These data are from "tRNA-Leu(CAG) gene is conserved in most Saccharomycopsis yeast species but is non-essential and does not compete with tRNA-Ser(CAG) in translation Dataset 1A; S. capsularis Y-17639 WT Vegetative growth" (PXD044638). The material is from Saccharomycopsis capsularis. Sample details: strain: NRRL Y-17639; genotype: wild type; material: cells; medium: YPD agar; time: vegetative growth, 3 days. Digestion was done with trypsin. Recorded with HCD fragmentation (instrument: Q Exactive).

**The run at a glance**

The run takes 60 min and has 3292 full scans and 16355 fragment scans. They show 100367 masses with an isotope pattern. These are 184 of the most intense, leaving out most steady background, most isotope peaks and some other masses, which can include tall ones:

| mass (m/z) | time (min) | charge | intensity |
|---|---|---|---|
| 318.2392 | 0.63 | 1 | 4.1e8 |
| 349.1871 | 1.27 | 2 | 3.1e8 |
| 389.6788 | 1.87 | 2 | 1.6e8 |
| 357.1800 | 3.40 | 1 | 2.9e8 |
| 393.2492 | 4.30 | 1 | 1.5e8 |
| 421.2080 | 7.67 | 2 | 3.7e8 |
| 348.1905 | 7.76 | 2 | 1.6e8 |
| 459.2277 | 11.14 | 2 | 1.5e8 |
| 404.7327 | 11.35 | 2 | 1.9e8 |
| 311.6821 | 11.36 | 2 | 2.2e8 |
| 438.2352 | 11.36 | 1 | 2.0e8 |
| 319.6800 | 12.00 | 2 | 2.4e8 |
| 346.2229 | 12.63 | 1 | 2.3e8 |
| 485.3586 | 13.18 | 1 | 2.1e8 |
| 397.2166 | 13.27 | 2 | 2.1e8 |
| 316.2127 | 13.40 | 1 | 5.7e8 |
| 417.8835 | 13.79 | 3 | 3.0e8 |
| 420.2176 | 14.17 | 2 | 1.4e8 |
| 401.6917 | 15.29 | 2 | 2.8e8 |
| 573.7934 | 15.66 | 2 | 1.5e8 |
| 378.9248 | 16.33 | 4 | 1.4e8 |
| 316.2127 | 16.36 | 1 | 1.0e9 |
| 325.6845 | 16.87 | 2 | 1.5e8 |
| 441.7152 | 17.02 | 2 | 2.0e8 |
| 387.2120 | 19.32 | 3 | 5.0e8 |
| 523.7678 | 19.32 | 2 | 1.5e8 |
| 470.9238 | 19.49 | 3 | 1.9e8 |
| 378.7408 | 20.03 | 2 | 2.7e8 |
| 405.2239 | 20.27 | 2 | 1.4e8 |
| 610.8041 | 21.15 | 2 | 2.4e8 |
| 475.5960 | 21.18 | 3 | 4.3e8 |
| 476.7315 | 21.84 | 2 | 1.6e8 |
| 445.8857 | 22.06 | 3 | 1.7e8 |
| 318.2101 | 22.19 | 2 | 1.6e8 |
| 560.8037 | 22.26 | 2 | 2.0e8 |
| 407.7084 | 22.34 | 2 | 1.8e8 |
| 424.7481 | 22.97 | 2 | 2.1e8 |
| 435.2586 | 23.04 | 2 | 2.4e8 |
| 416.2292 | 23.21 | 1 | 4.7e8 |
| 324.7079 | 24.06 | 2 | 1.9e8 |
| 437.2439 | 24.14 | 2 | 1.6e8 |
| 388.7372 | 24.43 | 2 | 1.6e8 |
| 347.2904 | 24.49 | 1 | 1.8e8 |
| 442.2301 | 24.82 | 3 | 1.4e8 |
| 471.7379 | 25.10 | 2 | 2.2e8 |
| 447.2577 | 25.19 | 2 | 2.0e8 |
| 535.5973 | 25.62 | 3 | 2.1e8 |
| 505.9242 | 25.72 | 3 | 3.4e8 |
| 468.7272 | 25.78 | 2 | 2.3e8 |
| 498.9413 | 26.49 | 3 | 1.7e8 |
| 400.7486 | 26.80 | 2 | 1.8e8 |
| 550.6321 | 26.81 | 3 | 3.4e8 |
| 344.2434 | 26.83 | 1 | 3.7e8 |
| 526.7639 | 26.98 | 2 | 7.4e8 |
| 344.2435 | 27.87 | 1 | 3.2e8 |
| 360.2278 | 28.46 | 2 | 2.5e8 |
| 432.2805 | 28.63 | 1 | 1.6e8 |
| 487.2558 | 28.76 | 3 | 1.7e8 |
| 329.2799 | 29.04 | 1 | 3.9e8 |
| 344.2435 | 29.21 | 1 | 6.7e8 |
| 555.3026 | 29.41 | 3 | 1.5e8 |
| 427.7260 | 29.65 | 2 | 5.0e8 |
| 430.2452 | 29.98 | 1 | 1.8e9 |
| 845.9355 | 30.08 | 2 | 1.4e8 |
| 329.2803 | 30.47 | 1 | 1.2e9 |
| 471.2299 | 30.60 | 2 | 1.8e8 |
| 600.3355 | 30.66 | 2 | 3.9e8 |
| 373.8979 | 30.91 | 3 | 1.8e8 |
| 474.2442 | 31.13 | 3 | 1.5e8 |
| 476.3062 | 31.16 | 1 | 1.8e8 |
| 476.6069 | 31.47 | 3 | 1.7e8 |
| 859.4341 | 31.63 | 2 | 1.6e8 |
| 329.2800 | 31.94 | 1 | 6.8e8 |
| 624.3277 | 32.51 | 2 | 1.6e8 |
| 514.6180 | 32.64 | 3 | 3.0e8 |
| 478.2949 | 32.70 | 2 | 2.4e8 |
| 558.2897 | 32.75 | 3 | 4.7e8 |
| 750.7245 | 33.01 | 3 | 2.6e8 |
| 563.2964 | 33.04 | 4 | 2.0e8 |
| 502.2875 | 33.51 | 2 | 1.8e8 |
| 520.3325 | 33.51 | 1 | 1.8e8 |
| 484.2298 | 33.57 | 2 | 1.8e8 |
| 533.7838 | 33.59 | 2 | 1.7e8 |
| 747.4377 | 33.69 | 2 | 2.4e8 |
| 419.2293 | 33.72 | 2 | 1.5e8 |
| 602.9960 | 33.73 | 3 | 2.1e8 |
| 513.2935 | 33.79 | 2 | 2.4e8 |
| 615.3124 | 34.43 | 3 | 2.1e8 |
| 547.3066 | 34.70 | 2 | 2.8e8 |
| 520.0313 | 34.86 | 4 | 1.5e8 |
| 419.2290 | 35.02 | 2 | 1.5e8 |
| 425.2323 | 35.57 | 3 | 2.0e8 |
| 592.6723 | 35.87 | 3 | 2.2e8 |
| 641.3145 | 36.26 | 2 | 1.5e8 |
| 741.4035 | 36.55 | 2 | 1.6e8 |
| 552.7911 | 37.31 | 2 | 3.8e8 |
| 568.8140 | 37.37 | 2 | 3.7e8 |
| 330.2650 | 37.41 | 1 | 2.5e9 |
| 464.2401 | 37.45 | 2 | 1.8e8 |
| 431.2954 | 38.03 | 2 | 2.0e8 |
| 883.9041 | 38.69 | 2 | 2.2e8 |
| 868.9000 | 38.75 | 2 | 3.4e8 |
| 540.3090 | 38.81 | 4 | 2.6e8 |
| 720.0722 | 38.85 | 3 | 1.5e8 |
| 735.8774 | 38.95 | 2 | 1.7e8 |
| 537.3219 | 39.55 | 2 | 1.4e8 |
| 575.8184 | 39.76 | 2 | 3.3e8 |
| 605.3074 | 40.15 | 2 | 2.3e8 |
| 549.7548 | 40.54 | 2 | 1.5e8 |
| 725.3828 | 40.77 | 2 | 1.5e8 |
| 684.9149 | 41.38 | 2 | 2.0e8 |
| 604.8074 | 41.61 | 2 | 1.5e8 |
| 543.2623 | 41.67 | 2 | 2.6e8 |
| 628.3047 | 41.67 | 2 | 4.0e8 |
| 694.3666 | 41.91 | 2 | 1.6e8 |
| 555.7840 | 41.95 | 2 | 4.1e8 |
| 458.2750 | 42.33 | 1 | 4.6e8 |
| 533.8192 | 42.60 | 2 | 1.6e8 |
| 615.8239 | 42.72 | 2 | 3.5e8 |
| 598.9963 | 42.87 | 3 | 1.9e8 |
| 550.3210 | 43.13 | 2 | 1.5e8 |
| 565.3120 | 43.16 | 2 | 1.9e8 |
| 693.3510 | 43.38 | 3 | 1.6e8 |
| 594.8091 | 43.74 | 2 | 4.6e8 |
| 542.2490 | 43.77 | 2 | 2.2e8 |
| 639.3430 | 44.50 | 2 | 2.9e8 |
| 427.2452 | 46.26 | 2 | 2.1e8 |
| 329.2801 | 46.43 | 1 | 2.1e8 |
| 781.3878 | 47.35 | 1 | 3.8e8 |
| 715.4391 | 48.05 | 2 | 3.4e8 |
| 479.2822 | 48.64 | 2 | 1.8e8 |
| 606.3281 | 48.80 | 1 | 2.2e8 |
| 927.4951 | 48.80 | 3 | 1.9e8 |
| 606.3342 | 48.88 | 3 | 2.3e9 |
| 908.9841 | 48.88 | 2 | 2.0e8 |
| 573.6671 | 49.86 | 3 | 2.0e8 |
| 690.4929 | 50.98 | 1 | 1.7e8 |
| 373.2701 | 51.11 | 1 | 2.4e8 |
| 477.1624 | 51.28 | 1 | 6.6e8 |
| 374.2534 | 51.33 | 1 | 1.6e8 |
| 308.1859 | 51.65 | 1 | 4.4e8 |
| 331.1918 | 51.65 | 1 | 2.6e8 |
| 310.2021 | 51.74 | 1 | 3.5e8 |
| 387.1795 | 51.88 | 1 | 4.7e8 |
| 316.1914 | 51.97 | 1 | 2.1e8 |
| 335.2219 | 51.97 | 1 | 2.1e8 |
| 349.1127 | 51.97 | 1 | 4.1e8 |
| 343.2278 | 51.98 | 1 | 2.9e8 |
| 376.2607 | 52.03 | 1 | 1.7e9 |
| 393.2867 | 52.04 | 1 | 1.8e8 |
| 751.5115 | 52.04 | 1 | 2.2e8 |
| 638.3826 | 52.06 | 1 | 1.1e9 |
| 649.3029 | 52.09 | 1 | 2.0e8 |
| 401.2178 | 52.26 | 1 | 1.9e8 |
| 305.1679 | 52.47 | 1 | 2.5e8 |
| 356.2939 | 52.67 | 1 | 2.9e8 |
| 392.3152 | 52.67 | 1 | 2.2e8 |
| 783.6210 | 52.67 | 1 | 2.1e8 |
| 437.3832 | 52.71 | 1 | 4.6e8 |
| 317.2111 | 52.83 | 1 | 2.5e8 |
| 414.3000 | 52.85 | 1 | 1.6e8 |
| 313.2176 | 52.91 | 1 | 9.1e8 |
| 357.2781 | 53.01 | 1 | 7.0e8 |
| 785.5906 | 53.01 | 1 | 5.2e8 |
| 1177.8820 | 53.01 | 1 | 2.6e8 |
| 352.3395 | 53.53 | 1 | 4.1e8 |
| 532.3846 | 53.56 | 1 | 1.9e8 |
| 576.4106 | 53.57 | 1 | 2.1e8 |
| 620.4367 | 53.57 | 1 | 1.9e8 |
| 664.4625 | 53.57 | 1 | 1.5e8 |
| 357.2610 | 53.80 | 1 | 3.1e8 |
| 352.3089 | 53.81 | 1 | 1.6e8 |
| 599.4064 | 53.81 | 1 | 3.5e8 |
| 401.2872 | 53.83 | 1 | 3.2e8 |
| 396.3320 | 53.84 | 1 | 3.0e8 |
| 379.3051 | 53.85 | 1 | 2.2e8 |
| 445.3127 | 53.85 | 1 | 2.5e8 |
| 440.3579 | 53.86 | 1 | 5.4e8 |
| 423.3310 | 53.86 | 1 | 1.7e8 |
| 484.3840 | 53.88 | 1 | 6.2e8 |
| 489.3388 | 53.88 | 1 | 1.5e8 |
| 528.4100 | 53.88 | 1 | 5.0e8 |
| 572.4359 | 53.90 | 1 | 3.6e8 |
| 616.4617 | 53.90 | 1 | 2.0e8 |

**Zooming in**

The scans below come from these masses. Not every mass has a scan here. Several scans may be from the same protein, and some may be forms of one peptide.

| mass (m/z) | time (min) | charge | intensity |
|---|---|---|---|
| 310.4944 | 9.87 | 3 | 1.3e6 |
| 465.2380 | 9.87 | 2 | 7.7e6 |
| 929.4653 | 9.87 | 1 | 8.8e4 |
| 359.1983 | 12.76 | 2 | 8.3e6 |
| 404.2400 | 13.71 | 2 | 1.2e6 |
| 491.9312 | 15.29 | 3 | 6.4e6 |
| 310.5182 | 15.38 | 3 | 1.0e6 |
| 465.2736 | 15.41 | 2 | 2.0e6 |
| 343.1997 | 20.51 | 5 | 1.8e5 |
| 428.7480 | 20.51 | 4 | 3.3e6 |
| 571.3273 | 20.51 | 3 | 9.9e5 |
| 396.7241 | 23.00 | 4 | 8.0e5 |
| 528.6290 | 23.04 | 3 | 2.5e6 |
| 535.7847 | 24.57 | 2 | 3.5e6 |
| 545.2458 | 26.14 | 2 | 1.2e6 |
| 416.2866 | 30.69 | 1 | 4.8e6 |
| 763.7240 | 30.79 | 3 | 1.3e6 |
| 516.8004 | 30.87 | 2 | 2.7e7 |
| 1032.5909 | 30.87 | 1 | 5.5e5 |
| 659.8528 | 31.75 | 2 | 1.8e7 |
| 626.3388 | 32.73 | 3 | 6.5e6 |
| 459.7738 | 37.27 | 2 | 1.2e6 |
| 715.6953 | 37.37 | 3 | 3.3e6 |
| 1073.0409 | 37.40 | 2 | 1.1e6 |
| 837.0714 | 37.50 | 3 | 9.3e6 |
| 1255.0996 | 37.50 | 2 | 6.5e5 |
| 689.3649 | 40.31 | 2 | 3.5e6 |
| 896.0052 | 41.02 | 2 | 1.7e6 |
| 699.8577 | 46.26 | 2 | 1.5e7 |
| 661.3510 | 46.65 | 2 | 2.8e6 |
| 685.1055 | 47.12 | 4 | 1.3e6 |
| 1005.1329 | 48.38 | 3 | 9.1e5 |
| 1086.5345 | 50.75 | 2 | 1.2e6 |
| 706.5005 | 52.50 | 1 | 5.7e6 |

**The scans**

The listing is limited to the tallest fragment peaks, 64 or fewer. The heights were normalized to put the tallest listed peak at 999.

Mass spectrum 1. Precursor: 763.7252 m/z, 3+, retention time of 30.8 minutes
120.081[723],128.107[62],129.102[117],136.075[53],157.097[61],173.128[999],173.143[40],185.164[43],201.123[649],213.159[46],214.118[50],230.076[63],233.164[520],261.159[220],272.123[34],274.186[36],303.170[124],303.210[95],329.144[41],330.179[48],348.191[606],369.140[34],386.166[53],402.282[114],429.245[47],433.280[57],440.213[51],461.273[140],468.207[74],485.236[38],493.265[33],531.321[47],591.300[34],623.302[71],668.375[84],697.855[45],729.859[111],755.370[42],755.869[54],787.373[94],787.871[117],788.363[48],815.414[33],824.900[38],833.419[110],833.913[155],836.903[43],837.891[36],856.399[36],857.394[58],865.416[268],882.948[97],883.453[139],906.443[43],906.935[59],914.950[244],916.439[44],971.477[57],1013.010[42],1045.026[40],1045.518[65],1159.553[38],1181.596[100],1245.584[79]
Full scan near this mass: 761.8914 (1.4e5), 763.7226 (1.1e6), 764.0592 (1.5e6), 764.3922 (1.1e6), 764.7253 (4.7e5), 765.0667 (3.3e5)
Peak assignments:
303.210: y2
402.282: y3
531.321: y4
668.375: y5
815.414: y6
1245.584: y10
623.302: y10²⁺
729.859: y12²⁺
787.373: y13²⁺
836.903: y14²⁺
865.416: y15²⁺
914.950: y16²⁺
971.477: y17²⁺
1045.026: y18²⁺
201.123: b2
348.191: b3
461.273: b4
129.102: y1-H2O
1181.596: y10-CH4SO
591.300: y10-CH4SO²⁺
697.855: y12-CH4SO²⁺
755.370: y13-CH4SO²⁺
833.419: y15-CH4SO²⁺
856.399: y15-H2O²⁺
882.948: y16-CH4SO²⁺
906.443: y16-NH3²⁺
330.179: b3-H2O
173.128: a2
433.280: a4
157.097: internal-VG
185.164: internal-IV-CO
213.159: internal-IV
214.118: internal-NV
230.076: internal-DN
233.164: internal-IF-CO
261.159: internal-IF
272.123: internal-GVD
329.144: internal-VDN
386.166: internal-GVDN
120.081: imm(F)
755.869: y13-CH4SO²⁺ iso1
787.871: y13²⁺ iso1
883.453: y16-CH4SO²⁺ iso1
1045.518: y18²⁺ iso1
Ranking: {"SIFIVGVDNVSSQQM[Oxidation]HEVRK": "very high"}
From: 60S acidic ribosomal protein P0 (DASC09_061210, A0AAV5QWH3, Saccharomycopsis crataegensis)

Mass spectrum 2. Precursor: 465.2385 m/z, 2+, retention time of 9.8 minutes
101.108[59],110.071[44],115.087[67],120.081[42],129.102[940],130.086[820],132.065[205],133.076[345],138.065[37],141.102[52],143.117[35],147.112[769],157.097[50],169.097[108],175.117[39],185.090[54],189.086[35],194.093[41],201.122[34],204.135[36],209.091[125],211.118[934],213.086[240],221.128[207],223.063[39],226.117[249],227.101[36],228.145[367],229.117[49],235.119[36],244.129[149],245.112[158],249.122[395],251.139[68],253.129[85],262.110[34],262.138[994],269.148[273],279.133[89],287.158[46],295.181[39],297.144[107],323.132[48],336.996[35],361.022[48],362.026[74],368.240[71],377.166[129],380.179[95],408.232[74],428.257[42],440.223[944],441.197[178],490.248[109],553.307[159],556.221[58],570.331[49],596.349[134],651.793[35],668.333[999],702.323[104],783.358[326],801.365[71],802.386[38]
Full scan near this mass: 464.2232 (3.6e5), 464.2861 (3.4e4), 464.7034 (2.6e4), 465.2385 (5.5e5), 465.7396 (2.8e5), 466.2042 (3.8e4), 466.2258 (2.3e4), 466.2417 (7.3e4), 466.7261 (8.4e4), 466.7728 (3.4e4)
Peak assignments:
147.112: y1
262.138: y2
377.166: y3
490.248: y4
702.323: y6
228.145: b2
440.223: b4
553.307: b5
668.333: b6
783.358: b7
129.102: y1-H2O
130.086: y1-NH3
244.129: y2-H2O
245.112: y2-NH3
211.118: b2-NH3
185.090: internal-PD-CO
201.122: internal-DI-CO
213.086: internal-PD
229.117: internal-DI
441.197: internal-PDID
556.221: internal-PDIDD
101.108: imm(K)
Ranking: {"ARPDIDDK": "very high"}
From: ATP synthase subunit d, mitochondrial (DASC09_022570, A0AAV5QJF3, Saccharomycopsis crataegensis)

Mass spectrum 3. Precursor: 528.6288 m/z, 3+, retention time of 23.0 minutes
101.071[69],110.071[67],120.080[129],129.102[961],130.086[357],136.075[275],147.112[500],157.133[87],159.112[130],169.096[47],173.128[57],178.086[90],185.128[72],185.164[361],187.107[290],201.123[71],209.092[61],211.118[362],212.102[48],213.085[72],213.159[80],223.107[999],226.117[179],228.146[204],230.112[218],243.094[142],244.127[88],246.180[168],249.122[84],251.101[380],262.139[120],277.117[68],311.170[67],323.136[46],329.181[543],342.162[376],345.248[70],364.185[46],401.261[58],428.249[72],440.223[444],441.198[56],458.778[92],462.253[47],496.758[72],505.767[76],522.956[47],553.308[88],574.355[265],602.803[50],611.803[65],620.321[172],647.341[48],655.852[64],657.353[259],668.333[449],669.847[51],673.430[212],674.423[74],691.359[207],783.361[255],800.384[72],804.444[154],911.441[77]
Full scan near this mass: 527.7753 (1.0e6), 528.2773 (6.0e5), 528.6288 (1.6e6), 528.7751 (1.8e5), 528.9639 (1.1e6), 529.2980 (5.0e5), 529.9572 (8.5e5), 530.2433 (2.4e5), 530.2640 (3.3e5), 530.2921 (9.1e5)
Relative to scan 2, the neutral mass is about 654.40 Da heavier. The peaks in common include scan 2's b2, b4, b5, b6, b7 and y1.
Peak assignments:
147.112: y1
246.180: y2
345.248: y3
173.128: y3²⁺
574.355: y5
673.430: y6
401.261: y7²⁺
458.778: y8²⁺
228.146: b2
440.223: b4
553.308: b5
668.333: b6
783.361: b7
505.767: b9²⁺
620.321: b11²⁺
669.847: b12²⁺
129.102: y1-H2O
130.086: y1-NH3
211.118: b2-NH3
212.102: b4-NH3²⁺
496.758: b9-H2O²⁺
611.803: b11-NH3²⁺
522.956: precursor-NH3³⁺
311.170: internal-VTQ-H2O
329.181: internal-VTQ
428.249: internal-VTQV
441.198: internal-PDID
101.071: imm(Q)
Ranking: {"ARPDIDDKVTQVVK": "very high"}
From: ATP synthase subunit d, mitochondrial (DASC09_022570, A0AAV5QJF3, Saccharomycopsis crataegensis)

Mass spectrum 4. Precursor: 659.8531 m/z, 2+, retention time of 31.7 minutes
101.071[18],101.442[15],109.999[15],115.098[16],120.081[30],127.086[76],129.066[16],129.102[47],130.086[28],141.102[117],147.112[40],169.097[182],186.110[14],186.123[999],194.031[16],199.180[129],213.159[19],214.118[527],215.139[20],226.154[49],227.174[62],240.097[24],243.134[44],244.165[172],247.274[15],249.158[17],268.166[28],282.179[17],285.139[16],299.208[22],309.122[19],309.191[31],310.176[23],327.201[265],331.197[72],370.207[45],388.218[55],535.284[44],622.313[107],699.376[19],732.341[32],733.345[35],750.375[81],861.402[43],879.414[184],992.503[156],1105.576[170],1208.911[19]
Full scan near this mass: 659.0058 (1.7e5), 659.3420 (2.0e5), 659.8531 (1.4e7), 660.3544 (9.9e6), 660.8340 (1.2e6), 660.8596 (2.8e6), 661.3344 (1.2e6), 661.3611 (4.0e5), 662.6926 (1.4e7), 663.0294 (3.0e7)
Peak assignments:
147.112: y1
244.165: y2
331.197: y3
388.218: y4
535.284: y5
622.313: y6
750.375: y7
879.414: y8
992.503: y9
1105.576: y10
214.118: b2
327.201: b3
129.102: y1-H2O
130.086: y1-NH3
226.154: y2-H2O
370.207: y4-H2O
733.345: y7-NH3
861.402: y8-H2O
309.191: b3-H2O
310.176: b3-NH3
186.123: a2
299.208: a3
199.180: internal-LI-CO
213.159: internal-VL
215.139: internal-IE-CO
227.174: internal-LI
243.134: internal-IE
101.071: imm(Q)
120.081: imm(F)
Ranking: {"NVLIEQSFGSPK": "very high"}
From: Chaperone ATPase (DASC09_038760, A0AAV5QPB2, Saccharomycopsis crataegensis)

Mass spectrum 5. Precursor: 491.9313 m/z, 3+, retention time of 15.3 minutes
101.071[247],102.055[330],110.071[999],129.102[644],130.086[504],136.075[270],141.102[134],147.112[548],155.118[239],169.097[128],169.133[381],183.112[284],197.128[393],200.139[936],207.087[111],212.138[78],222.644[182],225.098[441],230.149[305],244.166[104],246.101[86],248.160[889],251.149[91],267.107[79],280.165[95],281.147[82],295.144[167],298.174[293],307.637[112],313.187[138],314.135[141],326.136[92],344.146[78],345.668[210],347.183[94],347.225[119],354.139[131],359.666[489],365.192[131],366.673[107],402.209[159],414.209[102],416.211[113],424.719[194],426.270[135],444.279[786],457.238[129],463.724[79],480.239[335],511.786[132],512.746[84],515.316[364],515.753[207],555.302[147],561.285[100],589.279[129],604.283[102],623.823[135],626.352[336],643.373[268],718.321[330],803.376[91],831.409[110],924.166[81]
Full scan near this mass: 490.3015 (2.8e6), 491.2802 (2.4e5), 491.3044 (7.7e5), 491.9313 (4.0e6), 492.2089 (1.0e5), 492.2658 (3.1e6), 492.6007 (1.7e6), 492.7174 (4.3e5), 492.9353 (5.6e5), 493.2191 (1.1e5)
Peak assignments: -
Ranking: none found

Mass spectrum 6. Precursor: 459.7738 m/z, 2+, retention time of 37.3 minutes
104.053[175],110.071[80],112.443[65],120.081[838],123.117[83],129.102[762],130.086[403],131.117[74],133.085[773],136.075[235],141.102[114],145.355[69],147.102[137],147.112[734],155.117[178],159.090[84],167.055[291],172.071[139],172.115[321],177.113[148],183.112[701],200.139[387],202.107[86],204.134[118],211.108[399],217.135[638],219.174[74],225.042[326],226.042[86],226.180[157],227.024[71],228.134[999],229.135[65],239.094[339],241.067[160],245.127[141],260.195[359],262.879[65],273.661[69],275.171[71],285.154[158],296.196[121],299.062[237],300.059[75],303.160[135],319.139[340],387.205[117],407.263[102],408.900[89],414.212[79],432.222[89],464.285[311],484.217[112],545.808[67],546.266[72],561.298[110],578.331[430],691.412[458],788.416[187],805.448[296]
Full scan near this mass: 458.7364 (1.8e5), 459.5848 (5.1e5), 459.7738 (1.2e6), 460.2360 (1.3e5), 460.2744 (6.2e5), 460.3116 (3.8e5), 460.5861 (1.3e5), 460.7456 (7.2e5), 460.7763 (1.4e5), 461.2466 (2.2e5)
Peak assignments:
147.112: y1
260.195: y2
407.263: y3
464.285: y4
578.331: y5
691.412: y6
805.448: y7
228.134: b2
129.102: y1-H2O
130.086: y1-NH3
561.298: y5-NH3
211.108: b2-NH3
200.139: a2
172.071: internal-NG
285.154: internal-ING
319.139: internal-NGF
432.222: internal-INGF
120.081: imm(F)
Ranking: {"LNINGFLK": "very high"}
From: Dck1 protein (DASC09_011730, A0AAV5QGG1, Saccharomycopsis crataegensis)

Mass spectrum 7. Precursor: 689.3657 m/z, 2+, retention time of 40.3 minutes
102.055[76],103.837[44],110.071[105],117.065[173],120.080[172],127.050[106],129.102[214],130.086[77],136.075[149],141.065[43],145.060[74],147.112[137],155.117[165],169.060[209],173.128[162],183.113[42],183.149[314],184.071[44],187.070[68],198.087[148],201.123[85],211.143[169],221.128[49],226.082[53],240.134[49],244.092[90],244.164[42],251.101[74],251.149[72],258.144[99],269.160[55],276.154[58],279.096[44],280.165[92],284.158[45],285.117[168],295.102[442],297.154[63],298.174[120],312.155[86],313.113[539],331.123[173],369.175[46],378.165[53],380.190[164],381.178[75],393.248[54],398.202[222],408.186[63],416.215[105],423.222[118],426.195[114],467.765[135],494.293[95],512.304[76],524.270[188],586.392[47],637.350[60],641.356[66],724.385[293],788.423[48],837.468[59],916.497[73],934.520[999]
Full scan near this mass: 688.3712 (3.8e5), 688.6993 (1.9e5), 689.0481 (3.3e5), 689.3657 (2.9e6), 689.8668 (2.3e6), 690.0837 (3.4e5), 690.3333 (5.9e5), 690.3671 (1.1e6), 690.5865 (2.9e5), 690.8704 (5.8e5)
Peak assignments:
147.112: y1
276.154: y2
423.222: y3
524.270: y4
637.350: y5
724.385: y6
837.468: y7
934.520: y8
467.765: y8²⁺
187.070: b2
244.092: b3
331.123: b4
129.102: y1-H2O
130.086: y1-NH3
258.144: y2-H2O
169.060: b2-H2O
226.082: b3-H2O
313.113: b4-H2O
426.195: b5-H2O
102.055: a1
117.065: internal-GS-CO
127.050: internal-GS-H2O
145.060: internal-GS
173.128: internal-SI-CO
183.113: internal-SI-H2O
183.149: internal-IP-CO
201.123: internal-SI
211.143: internal-IP
280.165: internal-SIP-H2O
298.174: internal-SIP
378.165: internal-TFE
512.304: internal-PISLT
120.080: imm(F)
Ranking: {"EGGSIPISLTFEK": "very high"}
From: Metallodipeptidase (DASC09_003940, A0AAV5QEC6, Saccharomycopsis crataegensis)

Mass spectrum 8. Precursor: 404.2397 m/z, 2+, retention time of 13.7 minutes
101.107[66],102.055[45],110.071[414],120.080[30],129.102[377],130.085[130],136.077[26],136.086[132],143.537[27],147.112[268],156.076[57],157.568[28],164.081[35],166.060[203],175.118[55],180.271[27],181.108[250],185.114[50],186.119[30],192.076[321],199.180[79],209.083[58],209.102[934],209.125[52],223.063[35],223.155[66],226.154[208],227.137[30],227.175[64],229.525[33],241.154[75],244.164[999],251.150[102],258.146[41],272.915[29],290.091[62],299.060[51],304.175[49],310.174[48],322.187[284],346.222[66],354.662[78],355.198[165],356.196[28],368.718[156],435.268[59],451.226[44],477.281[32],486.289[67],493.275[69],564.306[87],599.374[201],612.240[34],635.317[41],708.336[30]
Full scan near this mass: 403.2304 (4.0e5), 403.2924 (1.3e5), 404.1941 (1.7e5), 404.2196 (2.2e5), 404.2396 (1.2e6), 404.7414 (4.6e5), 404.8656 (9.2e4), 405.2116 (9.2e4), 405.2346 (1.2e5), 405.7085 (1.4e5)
Peak assignments:
147.112: y1
244.164: y2
486.289: y4
599.374: y5
368.718: y6²⁺
209.102: b2
322.187: b3
435.268: b4
564.306: b5
129.102: y1-H2O
130.085: y1-NH3
226.154: y2-H2O
227.137: y2-NH3
355.198: y3-H2O
304.175: b3-H2O
181.108: a2
199.180: internal-LL-CO
223.155: internal-HL-CO
227.175: internal-LL
251.150: internal-HL
493.275: internal-HLLE
101.107: imm(K)
102.055: imm(E)
110.071: imm(H)
Ranking: {"AHLLEPK": "very high"}
From: Trehalose-phosphatase (DASC09_004210, A0AAV5QEC4, Saccharomycopsis crataegensis)

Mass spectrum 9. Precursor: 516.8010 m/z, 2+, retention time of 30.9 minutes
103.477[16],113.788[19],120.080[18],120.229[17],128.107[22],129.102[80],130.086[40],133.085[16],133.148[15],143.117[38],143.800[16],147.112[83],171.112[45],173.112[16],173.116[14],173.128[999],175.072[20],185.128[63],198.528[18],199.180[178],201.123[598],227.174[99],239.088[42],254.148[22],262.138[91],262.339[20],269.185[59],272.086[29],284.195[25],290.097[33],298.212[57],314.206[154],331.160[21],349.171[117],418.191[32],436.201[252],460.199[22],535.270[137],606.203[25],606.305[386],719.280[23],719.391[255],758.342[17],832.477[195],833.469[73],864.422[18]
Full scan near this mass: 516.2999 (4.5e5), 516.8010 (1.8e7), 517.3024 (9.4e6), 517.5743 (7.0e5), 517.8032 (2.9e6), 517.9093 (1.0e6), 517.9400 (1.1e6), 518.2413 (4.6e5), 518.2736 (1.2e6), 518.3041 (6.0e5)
Peak assignments:
147.112: y1
262.138: y2
349.171: y3
436.201: y4
535.270: y5
606.305: y6
719.391: y7
832.477: y8
201.123: b2
314.206: b3
129.102: y1-H2O
130.086: y1-NH3
331.160: y3-H2O
418.191: y4-H2O
173.128: a2
143.117: internal-AV-CO
171.112: internal-AV
175.072: internal-SS
185.128: internal-IA
199.180: internal-LI-CO
227.174: internal-LI
272.086: internal-SSD-H2O
284.195: internal-IAV
290.097: internal-SSD
298.212: internal-IIA
Ranking: {"SLIIAVSSDK": "very high"}
From: ATP synthase subunit gamma (DASC09_009520, A0AAV5QFV2, Saccharomycopsis crataegensis)

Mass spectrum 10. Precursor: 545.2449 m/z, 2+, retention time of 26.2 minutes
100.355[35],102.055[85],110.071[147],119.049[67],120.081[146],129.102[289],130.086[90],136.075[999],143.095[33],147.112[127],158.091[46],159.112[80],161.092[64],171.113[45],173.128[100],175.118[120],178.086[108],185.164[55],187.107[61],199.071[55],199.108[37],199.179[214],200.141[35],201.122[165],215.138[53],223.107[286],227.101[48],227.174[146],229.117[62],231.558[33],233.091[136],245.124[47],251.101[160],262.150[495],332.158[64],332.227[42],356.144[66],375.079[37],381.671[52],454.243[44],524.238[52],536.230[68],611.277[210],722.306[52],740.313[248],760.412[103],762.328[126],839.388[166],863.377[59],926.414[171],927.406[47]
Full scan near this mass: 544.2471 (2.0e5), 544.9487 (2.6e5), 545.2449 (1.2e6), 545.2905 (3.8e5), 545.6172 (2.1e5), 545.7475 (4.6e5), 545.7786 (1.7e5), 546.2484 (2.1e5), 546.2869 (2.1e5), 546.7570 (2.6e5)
Peak assignments: -
Ranking: unidentified

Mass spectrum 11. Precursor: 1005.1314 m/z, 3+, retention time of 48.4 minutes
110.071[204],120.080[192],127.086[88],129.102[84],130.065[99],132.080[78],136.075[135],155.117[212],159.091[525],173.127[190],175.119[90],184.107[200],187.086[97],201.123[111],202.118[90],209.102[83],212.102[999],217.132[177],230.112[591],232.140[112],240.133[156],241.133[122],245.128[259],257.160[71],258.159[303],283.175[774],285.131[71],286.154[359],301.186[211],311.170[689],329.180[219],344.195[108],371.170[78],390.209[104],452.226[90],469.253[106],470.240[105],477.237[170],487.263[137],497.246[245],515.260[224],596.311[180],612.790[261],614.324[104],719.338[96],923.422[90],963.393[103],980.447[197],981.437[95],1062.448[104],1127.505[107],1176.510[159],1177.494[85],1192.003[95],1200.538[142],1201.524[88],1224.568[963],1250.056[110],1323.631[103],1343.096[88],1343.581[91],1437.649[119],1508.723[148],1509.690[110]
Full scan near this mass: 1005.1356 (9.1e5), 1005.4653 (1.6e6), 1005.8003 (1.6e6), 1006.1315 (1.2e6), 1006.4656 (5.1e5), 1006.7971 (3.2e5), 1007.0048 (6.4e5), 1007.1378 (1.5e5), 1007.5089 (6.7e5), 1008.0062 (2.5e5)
Peak assignments: -
Ranking: no reliable match

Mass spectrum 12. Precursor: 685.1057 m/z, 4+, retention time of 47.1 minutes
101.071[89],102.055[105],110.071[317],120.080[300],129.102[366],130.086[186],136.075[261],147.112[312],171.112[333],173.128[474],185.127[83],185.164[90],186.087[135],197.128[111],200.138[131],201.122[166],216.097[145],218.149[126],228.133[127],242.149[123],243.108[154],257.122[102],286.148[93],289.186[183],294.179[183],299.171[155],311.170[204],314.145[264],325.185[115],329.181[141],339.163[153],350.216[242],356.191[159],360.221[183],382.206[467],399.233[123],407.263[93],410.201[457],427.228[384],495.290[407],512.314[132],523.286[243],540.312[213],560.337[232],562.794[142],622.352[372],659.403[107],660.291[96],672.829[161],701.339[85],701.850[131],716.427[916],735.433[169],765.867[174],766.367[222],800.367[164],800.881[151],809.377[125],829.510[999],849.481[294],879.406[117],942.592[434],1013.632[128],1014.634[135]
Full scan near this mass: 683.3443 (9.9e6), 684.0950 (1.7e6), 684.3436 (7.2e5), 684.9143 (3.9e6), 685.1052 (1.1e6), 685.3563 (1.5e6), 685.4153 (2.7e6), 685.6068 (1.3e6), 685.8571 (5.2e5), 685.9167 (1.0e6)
Peak assignments:
147.112: y1
294.179: y2
407.263: y3
622.352: y5
735.433: y6
849.481: y7
350.216: b3
562.794: b9²⁺
672.829: b11²⁺
701.339: b12²⁺
765.867: b13²⁺
809.377: b14²⁺
129.102: y1-H2O
130.086: y1-NH3
800.367: b14-H2O²⁺
879.406: b16-H2O²⁺
185.164: a2
311.170: internal-LSQ-H2O
329.181: internal-LSQ
101.071: imm(Q)
102.055: imm(E)
110.071: imm(H)
120.080: imm(F)
136.075: imm(Y)
766.367: b13²⁺ iso1
Ranking: {"VLHIDRQDFYGGESASLNLSQLFK": "very high"}
From: Rab GDP dissociation inhibitor (DASC09_040620, A0AAV5QQ44, Saccharomycopsis crataegensis)
Another precursor seems to contribute: LGANAILGVSLAAAK/2 at m/z 684.91, with b2 171.112, y2 218.149, b3 242.149, y3 289.186, b4 356.191, y4 360.221, b5 427.228, b6 540.312, y6 560.337, y7 659.403, y8 716.427, y9 829.510, y10 942.592, y11 1013.632

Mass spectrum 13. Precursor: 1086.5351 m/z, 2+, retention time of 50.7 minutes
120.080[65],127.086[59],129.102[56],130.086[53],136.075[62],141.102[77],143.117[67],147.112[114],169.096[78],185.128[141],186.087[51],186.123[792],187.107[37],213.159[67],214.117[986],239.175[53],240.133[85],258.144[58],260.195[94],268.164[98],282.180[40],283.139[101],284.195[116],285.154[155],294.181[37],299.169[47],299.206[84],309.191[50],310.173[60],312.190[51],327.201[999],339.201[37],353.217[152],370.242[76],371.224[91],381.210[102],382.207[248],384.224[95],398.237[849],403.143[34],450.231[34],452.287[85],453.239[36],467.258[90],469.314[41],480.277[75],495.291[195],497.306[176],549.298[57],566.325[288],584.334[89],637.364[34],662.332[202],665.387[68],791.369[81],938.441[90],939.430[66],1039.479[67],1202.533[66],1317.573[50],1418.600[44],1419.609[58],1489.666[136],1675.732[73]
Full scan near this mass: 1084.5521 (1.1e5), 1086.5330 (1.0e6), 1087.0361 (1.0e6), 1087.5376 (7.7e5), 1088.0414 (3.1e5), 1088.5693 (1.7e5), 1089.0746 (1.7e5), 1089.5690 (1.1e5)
Peak assignments:
147.112: y1
260.195: y2
662.332: y6
791.369: y7
938.441: y8
1039.479: y9
1317.573: y11
1489.666: y13
214.117: b2
327.201: b3
398.237: b4
497.306: b5
584.334: b6
129.102: y1-H2O
130.086: y1-NH3
371.224: y3-H2O
309.191: b3-H2O
310.173: b3-NH3
381.210: b4-NH3
480.277: b5-NH3
566.325: b6-H2O
665.387: b7-H2O
186.123: a2
299.206: a3
370.242: a4
469.314: a5
169.096: internal-VS-H2O
185.128: internal-LA
187.107: internal-VS
213.159: internal-VL
240.133: internal-AVS-H2O
258.144: internal-AVS
284.195: internal-VLA
403.143: internal-EGSE
120.080: imm(F)
136.075: imm(Y)
Ranking: {"NVLAVSVATDYTFEGSEEIK": "very high"}
From: 60S acidic ribosomal protein P0 (DASC09_061210, A0AAV5QWH3, Saccharomycopsis crataegensis)

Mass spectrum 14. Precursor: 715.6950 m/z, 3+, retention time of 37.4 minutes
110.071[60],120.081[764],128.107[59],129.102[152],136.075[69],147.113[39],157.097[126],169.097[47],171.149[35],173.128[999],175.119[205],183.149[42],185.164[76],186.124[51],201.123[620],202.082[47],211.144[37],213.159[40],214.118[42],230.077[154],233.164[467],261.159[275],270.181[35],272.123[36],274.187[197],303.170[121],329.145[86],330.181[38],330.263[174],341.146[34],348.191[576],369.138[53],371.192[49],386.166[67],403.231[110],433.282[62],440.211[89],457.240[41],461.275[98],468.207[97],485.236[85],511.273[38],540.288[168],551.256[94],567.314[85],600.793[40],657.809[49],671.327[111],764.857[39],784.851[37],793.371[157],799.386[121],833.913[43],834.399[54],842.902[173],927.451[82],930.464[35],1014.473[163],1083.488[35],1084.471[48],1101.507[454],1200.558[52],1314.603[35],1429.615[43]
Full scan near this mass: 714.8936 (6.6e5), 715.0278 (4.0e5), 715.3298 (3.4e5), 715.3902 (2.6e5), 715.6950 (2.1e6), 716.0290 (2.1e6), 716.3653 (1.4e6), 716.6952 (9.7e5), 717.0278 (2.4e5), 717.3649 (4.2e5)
Compared with scan 1, the neutral mass is about 144.09 Da lighter. The peaks in common include that scan's b2, b3 and b4. Shifted by that mass, divided by the ion's charge: scan 1's y6 to 671.327 (y5 here), y10 to 1101.507 (y9 here), y10²⁺ to 551.256 (y9²⁺ here), y12²⁺ to 657.809 (y11²⁺ here), y14²⁺ to 764.857 (y13²⁺ here).
Peak assignments:
175.119: y1
274.187: y2
403.231: y3
540.288: y4
671.327: y5
799.386: y6
927.451: y7
1014.473: y8
1101.507: y9
551.256: y9²⁺
600.793: y10²⁺
657.809: y11²⁺
764.857: y13²⁺
793.371: y14²⁺
842.902: y15²⁺
201.123: b2
348.191: b3
461.275: b4
1083.488: y9-H2O
1084.471: y9-NH3
784.851: y14-NH3²⁺
834.399: y15-NH3²⁺
330.181: b3-H2O
173.128: a2
433.282: a4
129.102: internal-VG-CO
157.097: internal-VG
185.164: internal-IV-CO
186.124: internal-NV-CO
202.082: internal-DN-CO
213.159: internal-IV
214.118: internal-NV
230.077: internal-DN
233.164: internal-IF-CO
261.159: internal-IF
270.181: internal-IVG
272.123: internal-GVD
329.145: internal-VDN
371.192: internal-VGVD
386.166: internal-GVDN
110.071: imm(H)
120.081: imm(F)
Ranking: {"SIFIVGVDNVSSQQMHEVR": "very high"}
From: 60S acidic ribosomal protein P0 (DASC09_061210, A0AAV5QWH3, Saccharomycopsis crataegensis)

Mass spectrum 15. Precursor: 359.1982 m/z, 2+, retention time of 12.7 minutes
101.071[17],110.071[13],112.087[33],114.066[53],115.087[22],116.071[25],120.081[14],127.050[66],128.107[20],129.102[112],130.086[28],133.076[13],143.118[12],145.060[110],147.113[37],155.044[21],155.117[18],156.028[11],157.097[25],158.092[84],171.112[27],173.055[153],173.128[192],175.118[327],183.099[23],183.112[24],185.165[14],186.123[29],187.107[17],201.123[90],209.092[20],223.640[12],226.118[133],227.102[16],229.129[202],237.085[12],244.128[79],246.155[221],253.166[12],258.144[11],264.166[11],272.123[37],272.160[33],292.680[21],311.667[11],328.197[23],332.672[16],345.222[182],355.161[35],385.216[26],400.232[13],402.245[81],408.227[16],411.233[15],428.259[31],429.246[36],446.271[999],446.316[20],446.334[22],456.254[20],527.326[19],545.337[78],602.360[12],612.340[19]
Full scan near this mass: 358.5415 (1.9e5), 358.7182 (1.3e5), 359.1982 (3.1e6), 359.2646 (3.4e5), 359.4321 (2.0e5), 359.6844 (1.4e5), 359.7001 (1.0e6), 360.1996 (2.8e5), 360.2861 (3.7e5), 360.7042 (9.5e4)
Peak assignments:
175.118: y1
246.155: y2
345.222: y3
446.271: y4
223.640: y4²⁺
545.337: y5
602.360: y6
173.055: b2
272.123: b3
158.092: y1-NH3
229.129: y2-NH3
328.197: y3-NH3
428.259: y4-H2O
429.246: y4-NH3
527.326: y5-H2O
264.166: y5-H2O²⁺
292.680: y6-H2O²⁺
155.044: b2-H2O
355.161: b4-H2O
145.060: a2
244.128: a3
129.102: internal-GV-CO
143.118: internal-VA-CO
157.097: internal-GV
171.112: internal-VA
173.128: internal-VT-CO
183.112: internal-VT-H2O
201.123: internal-VT
258.144: internal-GVT
272.160: internal-TVA
112.087: imm(R-NH3)
Ranking: {"DGVTVAR": "very high"}
From: Chaperone ATPase (DASC09_038760, A0AAV5QPB2, Saccharomycopsis crataegensis)

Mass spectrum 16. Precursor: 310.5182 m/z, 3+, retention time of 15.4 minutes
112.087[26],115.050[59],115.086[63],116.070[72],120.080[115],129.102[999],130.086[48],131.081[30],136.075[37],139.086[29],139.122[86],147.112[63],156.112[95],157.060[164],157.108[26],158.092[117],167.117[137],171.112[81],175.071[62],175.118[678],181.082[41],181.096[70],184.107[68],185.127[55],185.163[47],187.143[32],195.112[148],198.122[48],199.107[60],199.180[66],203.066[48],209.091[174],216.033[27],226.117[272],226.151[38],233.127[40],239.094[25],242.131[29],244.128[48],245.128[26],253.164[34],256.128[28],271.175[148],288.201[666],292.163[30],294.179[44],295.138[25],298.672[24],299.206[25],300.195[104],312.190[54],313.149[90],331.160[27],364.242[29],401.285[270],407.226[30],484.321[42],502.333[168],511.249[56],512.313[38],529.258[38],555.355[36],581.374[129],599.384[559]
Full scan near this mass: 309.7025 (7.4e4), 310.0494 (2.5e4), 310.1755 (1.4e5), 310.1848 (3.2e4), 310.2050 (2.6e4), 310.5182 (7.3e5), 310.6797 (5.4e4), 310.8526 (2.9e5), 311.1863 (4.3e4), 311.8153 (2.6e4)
Peak assignments:
175.118: y1
288.201: y2
401.285: y3
502.333: y4
599.384: y5
300.195: y5²⁺
364.242: y6²⁺
203.066: b2
331.160: b3
529.258: b5
157.108: y1-H2O
158.092: y1-NH3
271.175: y2-NH3
484.321: y4-H2O
581.374: y5-H2O
313.149: b3-H2O
511.249: b5-H2O
256.128: b5-H2O²⁺
175.071: a2
171.112: internal-PT-CO
181.096: internal-PT-H2O
199.107: internal-PT
244.128: internal-DK
294.179: internal-PTL-H2O
312.190: internal-PTL
112.087: imm(R-NH3)
Ranking: {"SDKPTLIR": "very high"}
From: Transketolase (DASC09_018820, A0AAV5QIC9, Saccharomycopsis crataegensis)

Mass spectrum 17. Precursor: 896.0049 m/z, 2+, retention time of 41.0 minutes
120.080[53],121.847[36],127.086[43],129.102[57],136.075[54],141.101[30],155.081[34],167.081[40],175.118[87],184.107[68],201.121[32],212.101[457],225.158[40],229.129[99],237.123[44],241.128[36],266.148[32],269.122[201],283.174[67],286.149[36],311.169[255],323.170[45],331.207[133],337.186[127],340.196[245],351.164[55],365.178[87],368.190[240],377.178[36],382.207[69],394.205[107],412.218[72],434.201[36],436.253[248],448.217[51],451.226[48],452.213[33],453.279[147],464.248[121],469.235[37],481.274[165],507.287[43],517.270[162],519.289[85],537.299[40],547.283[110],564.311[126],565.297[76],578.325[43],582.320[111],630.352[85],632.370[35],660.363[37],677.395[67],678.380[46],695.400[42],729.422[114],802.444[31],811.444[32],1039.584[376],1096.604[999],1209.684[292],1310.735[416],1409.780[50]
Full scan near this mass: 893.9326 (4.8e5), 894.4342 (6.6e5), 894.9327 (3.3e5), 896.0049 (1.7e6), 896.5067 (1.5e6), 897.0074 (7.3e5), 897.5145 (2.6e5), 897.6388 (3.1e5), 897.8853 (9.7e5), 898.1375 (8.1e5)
Peak assignments: -
Ranking: not identified

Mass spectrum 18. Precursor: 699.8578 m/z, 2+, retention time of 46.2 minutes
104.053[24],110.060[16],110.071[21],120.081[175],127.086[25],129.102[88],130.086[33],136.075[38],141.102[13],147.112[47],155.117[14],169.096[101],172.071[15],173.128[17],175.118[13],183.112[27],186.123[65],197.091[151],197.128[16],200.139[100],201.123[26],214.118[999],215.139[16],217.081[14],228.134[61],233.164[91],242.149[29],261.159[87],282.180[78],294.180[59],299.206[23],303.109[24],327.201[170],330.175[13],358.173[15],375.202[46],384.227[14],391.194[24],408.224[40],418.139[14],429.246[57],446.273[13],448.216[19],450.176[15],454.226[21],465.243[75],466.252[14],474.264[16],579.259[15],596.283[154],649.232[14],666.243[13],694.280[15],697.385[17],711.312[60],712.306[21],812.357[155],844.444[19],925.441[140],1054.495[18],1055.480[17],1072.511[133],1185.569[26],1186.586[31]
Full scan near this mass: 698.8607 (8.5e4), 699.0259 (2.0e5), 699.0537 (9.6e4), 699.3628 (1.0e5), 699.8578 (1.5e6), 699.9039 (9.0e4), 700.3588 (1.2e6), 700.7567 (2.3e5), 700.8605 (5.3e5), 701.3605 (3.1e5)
Peak assignments:
147.112: y1
294.180: y2
408.224: y3
465.243: y4
596.283: y5
711.312: y6
812.357: y7
925.441: y8
1072.511: y9
214.118: b2
327.201: b3
474.264: b4
129.102: y1-H2O
130.086: y1-NH3
391.194: y3-NH3
448.216: y4-NH3
579.259: y5-NH3
694.280: y6-NH3
1054.495: y9-H2O
1055.480: y9-NH3
197.091: b2-NH3
186.123: a2
299.206: a3
446.273: a4
172.071: internal-GN
197.128: internal-LT-H2O
200.139: internal-NI-CO
215.139: internal-LT
217.081: internal-TD
228.134: internal-NI
233.164: internal-IF-CO
261.159: internal-IF
303.109: internal-MGN
375.202: internal-NIF
418.139: internal-DMGN
450.176: internal-MGNF
104.053: imm(M)
120.081: imm(F)
Ranking: {"VNIFLTDMGNFK": "very high"}
From: Isoleucine biosynthesis protein (DASC09_056470, A0AAV5QW21, Saccharomycopsis crataegensis)

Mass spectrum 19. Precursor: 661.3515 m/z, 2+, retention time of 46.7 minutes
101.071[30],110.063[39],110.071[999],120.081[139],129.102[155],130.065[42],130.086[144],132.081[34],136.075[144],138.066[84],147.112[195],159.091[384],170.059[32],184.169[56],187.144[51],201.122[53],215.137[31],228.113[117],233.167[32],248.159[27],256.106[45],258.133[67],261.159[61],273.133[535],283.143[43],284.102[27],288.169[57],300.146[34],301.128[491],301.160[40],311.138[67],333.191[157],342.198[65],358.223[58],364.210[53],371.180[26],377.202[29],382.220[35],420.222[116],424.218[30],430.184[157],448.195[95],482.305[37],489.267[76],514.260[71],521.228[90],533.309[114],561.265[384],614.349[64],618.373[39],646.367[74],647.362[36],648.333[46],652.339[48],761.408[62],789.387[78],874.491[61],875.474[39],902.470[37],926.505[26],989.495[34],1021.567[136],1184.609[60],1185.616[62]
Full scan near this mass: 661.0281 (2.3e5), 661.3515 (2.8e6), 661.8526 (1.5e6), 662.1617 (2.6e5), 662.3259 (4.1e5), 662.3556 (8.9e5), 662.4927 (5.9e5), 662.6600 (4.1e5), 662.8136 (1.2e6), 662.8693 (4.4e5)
Peak assignments:
147.112: y1
333.191: y2
420.222: y3
533.309: y4
648.333: y5
761.408: y6
874.491: y7
1021.567: y8
301.128: b2
448.195: b3
789.387: b6
902.470: b7
989.495: b8
129.102: y1-H2O
130.086: y1-NH3
430.184: b3-H2O
273.133: a2
652.339: precursor-H2O²⁺
201.122: internal-LS
261.159: internal-FL
283.143: internal-YF-CO
311.138: internal-YF
342.198: internal-LID
424.218: internal-YFL
489.267: internal-FLID
110.071: imm(H)
120.081: imm(F)
136.075: imm(Y)
159.091: imm(W)
Ranking: {"HYFLIDLSWK": "very high"}
From: Uricase (DASC09_028280, A0AAV5QMX0, Saccharomycopsis crataegensis)

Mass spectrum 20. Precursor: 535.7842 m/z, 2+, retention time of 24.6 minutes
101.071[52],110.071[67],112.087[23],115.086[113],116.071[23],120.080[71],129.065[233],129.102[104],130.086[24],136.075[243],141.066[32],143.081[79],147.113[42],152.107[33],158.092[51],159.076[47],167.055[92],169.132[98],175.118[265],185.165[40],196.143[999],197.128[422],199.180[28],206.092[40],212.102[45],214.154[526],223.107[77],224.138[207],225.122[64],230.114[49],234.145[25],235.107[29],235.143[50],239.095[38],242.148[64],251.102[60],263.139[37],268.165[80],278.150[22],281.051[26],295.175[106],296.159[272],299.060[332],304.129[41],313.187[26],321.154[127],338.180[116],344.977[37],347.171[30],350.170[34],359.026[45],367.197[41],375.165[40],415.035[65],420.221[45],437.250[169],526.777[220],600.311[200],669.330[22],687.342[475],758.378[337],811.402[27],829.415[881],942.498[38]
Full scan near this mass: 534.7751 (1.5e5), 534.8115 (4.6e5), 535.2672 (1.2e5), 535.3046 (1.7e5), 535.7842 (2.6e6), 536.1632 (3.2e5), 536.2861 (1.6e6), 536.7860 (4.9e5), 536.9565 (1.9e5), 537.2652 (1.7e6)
Peak assignments:
175.118: y1
338.180: y2
437.250: y3
600.311: y4
687.342: y5
758.378: y6
829.415: y7
942.498: y8
242.148: b2
313.187: b3
158.092: y1-NH3
321.154: y2-NH3
420.221: y3-NH3
669.330: y5-H2O
811.402: y7-H2O
224.138: b2-H2O
225.122: b2-NH3
295.175: b3-H2O
296.159: b3-NH3
367.197: b4-NH3
101.071: a1
214.154: a2
526.777: precursor-H2O²⁺
115.086: internal-AA-CO
141.066: internal-AS-H2O
143.081: internal-AA
159.076: internal-AS
212.102: internal-AAS-H2O
223.107: internal-SY-CO
230.114: internal-AAS
235.143: internal-YV-CO
251.102: internal-SY
263.139: internal-YV
350.170: internal-SYV
112.087: imm(R-NH3)
136.075: imm(Y)
Ranking: {"QIAASYVYR": "very high"}
From: Rab GDP dissociation inhibitor (DASC09_040620, A0AAV5QQ44, Saccharomycopsis crataegensis)

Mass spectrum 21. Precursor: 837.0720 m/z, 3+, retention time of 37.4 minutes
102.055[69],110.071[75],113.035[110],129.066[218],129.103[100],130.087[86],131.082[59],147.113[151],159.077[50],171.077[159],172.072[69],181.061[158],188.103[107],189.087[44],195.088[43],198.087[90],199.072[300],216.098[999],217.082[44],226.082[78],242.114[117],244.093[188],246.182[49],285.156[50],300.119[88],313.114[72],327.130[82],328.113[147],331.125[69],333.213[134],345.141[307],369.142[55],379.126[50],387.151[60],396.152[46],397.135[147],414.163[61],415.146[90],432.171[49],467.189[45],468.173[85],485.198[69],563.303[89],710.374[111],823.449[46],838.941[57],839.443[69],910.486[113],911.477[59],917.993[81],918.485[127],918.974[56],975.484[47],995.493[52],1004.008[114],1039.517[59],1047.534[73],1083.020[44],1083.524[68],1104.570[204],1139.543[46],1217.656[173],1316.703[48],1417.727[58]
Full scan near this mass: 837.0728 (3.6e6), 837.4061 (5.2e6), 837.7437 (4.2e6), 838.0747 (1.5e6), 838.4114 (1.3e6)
Peak assignments:
147.113: y1
246.182: y2
333.213: y3
563.303: y5
710.374: y6
823.449: y7
910.486: y8
1047.534: y9
1104.570: y10
1217.656: y11
1316.703: y12
838.941: y16²⁺
917.993: y18²⁺
975.484: y19²⁺
1004.008: y20²⁺
1039.517: y21²⁺
1083.020: y22²⁺
216.098: b2
345.141: b3
432.171: b4
129.103: y1-H2O
130.087: y1-NH3
995.493: y20-NH3²⁺
198.087: b2-H2O
199.072: b2-NH3
327.130: b3-H2O
328.113: b3-NH3
414.163: b4-H2O
415.146: b4-NH3
485.198: b5-H2O
188.103: a2
129.066: internal-AG
131.082: internal-SA-CO
159.077: internal-SA
171.077: internal-TS-H2O
189.087: internal-TS
195.088: internal-GH
217.082: internal-ES
226.082: internal-NE-H2O
244.093: internal-NE
313.114: internal-NES-H2O
331.125: internal-NES
102.055: imm(E)
110.071: imm(H)
839.443: y16²⁺ iso1
1083.524: y22²⁺ iso1
Ranking: {"TNESAGDGTTSATVLGHSIFTESVK": "very high"}
From: Chaperone ATPase (DASC09_038760, A0AAV5QPB2, Saccharomycopsis crataegensis)

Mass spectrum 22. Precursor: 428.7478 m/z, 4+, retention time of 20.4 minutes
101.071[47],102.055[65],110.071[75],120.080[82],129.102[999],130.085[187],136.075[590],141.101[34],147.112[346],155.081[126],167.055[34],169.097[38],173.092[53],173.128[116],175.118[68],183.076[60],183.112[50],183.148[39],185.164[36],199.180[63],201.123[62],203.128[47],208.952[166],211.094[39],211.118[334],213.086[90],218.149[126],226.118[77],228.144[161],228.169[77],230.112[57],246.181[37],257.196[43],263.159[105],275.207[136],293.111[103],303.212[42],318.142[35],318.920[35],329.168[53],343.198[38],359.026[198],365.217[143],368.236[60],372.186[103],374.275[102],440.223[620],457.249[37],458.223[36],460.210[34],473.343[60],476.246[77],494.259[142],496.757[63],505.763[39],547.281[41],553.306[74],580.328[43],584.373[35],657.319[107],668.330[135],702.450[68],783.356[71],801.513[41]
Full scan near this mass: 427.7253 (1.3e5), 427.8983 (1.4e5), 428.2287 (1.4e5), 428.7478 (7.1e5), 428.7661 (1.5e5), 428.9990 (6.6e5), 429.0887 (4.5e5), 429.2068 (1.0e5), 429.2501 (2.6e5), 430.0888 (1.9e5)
Against scan 3, this peptide measures about 128.10 Da heavier. The peaks in common include scan 3's b2, b4, b5, b6, b7, b9²⁺ and y1. Moved by the same mass: scan 3's y2 to 374.275 (y3 here), y3 to 473.343 (y4 here), y5 to 702.450 (y6 here), y6 to 801.513 (y7 here).
Peak assignments:
147.112: y1
275.207: y2
374.275: y3
473.343: y4
702.450: y6
801.513: y7
580.328: y10²⁺
228.144: b2
440.223: b4
553.306: b5
668.330: b6
783.356: b7
505.763: b9²⁺
129.102: y1-H2O
130.085: y1-NH3
257.196: y2-H2O
584.373: y5-NH3
211.118: b2-NH3
496.757: b9-H2O²⁺
547.281: b10-H2O²⁺
343.198: internal-DKV
458.223: internal-DDKV
101.071: imm(Q)
Ranking: {"ARPDIDDKVTQVVKK": "very high"}
From: ATP synthase subunit d, mitochondrial (DASC09_022570, A0AAV5QJF3, Saccharomycopsis crataegensis)

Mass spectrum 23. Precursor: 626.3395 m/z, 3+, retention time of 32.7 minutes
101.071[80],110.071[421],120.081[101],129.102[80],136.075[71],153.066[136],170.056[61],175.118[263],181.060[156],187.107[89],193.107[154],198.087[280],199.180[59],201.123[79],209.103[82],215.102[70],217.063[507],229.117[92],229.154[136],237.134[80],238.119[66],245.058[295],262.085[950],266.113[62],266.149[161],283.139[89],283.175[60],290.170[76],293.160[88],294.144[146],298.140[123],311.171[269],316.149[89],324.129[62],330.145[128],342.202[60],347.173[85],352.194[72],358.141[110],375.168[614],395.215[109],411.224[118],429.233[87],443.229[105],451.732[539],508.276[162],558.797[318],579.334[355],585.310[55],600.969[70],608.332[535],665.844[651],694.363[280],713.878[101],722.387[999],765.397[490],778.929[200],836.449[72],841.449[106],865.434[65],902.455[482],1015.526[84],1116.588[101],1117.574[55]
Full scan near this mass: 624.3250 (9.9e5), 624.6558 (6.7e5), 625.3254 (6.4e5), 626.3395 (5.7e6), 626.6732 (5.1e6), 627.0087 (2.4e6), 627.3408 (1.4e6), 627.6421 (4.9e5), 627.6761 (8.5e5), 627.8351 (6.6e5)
Peak assignments: -
Ranking: no reliable match

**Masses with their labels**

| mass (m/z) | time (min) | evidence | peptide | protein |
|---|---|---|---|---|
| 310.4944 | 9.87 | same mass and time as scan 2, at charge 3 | ARPDIDDK | ATP synthase subunit d, mitochondrial (A0AAV5QJF3) |
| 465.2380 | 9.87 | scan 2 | ARPDIDDK | ATP synthase subunit d, mitochondrial (A0AAV5QJF3) |
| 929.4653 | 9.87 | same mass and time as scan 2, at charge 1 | ARPDIDDK | ATP synthase subunit d, mitochondrial (A0AAV5QJF3) |
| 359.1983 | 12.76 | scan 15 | DGVTVAR | Chaperone ATPase (A0AAV5QPB2) |
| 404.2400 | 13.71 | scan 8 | AHLLEPK | Trehalose-phosphatase (A0AAV5QEC4) |
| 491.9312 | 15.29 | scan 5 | unknown | - |
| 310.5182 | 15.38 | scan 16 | SDKPTLIR | Transketolase (A0AAV5QIC9) |
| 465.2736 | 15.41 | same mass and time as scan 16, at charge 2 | SDKPTLIR | Transketolase (A0AAV5QIC9) |
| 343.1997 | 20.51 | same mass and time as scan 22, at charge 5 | ARPDIDDKVTQVVKK | ATP synthase subunit d, mitochondrial (A0AAV5QJF3) |
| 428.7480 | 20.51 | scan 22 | ARPDIDDKVTQVVKK | ATP synthase subunit d, mitochondrial (A0AAV5QJF3) |
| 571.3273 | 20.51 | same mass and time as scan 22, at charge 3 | ARPDIDDKVTQVVKK | ATP synthase subunit d, mitochondrial (A0AAV5QJF3) |
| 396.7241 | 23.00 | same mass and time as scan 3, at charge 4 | ARPDIDDKVTQVVK | ATP synthase subunit d, mitochondrial (A0AAV5QJF3) |
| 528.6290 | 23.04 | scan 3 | ARPDIDDKVTQVVK | ATP synthase subunit d, mitochondrial (A0AAV5QJF3) |
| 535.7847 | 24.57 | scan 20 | QIAASYVYR | Rab GDP dissociation inhibitor (A0AAV5QQ44) |
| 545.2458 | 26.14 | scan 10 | unknown | - |
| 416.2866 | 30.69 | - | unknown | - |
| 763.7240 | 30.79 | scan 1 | SIFIVGVDNVSSQQM[Oxidation]HEVRK | 60S acidic ribosomal protein P0 (A0AAV5QWH3) |
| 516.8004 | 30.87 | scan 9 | SLIIAVSSDK | ATP synthase subunit gamma (A0AAV5QFV2) |
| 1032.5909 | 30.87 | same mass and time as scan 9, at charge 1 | SLIIAVSSDK | ATP synthase subunit gamma (A0AAV5QFV2) |
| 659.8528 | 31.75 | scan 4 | NVLIEQSFGSPK | Chaperone ATPase (A0AAV5QPB2) |
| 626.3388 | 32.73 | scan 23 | unknown | - |
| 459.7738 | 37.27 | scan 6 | LNINGFLK | Dck1 protein (A0AAV5QGG1) |
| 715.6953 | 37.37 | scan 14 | SIFIVGVDNVSSQQMHEVR | 60S acidic ribosomal protein P0 (A0AAV5QWH3) |
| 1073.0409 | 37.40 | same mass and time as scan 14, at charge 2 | SIFIVGVDNVSSQQMHEVR | 60S acidic ribosomal protein P0 (A0AAV5QWH3) |
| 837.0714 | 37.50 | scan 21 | TNESAGDGTTSATVLGHSIFTESVK | Chaperone ATPase (A0AAV5QPB2) |
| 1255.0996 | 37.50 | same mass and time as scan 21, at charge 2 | TNESAGDGTTSATVLGHSIFTESVK | Chaperone ATPase (A0AAV5QPB2) |
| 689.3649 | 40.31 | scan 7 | EGGSIPISLTFEK | Metallodipeptidase (A0AAV5QEC6) |
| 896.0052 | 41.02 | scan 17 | unknown | - |
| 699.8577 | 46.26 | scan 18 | VNIFLTDMGNFK | Isoleucine biosynthesis protein (A0AAV5QW21) |
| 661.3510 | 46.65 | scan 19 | HYFLIDLSWK | Uricase (A0AAV5QMX0) |
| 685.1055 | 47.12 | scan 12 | VLHIDRQDFYGGESASLNLSQLFK | Rab GDP dissociation inhibitor (A0AAV5QQ44) |
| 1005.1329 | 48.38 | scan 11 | unknown | - |
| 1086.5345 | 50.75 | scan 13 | NVLAVSVATDYTFEGSEEIK | 60S acidic ribosomal protein P0 (A0AAV5QWH3) |
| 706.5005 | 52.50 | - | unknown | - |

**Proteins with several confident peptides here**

- Scans 1, 13 and 14: 3 peptides of 60S acidic ribosomal protein P0 (DASC09_061210, A0AAV5QWH3, Saccharomycopsis crataegensis). These scans cover residues 24-43 and 245-264 of its 310 residues.
- Scans 2, 3 and 22: 3 peptides of ATP synthase subunit d, mitochondrial (DASC09_022570, A0AAV5QJF3, Saccharomycopsis crataegensis). These scans cover residues 141-155 of its 173 residues.
- Scans 4, 15 and 21: 3 peptides of Chaperone ATPase (DASC09_038760, A0AAV5QPB2, Saccharomycopsis crataegensis). These scans cover residues 58-69, 73-79 and 102-126 of its 571 residues.
- Scans 12 and 20: 2 peptides of Rab GDP dissociation inhibitor (DASC09_040620, A0AAV5QQ44, Saccharomycopsis crataegensis). These scans cover residues 30-53 and 102-110 of its 445 residues.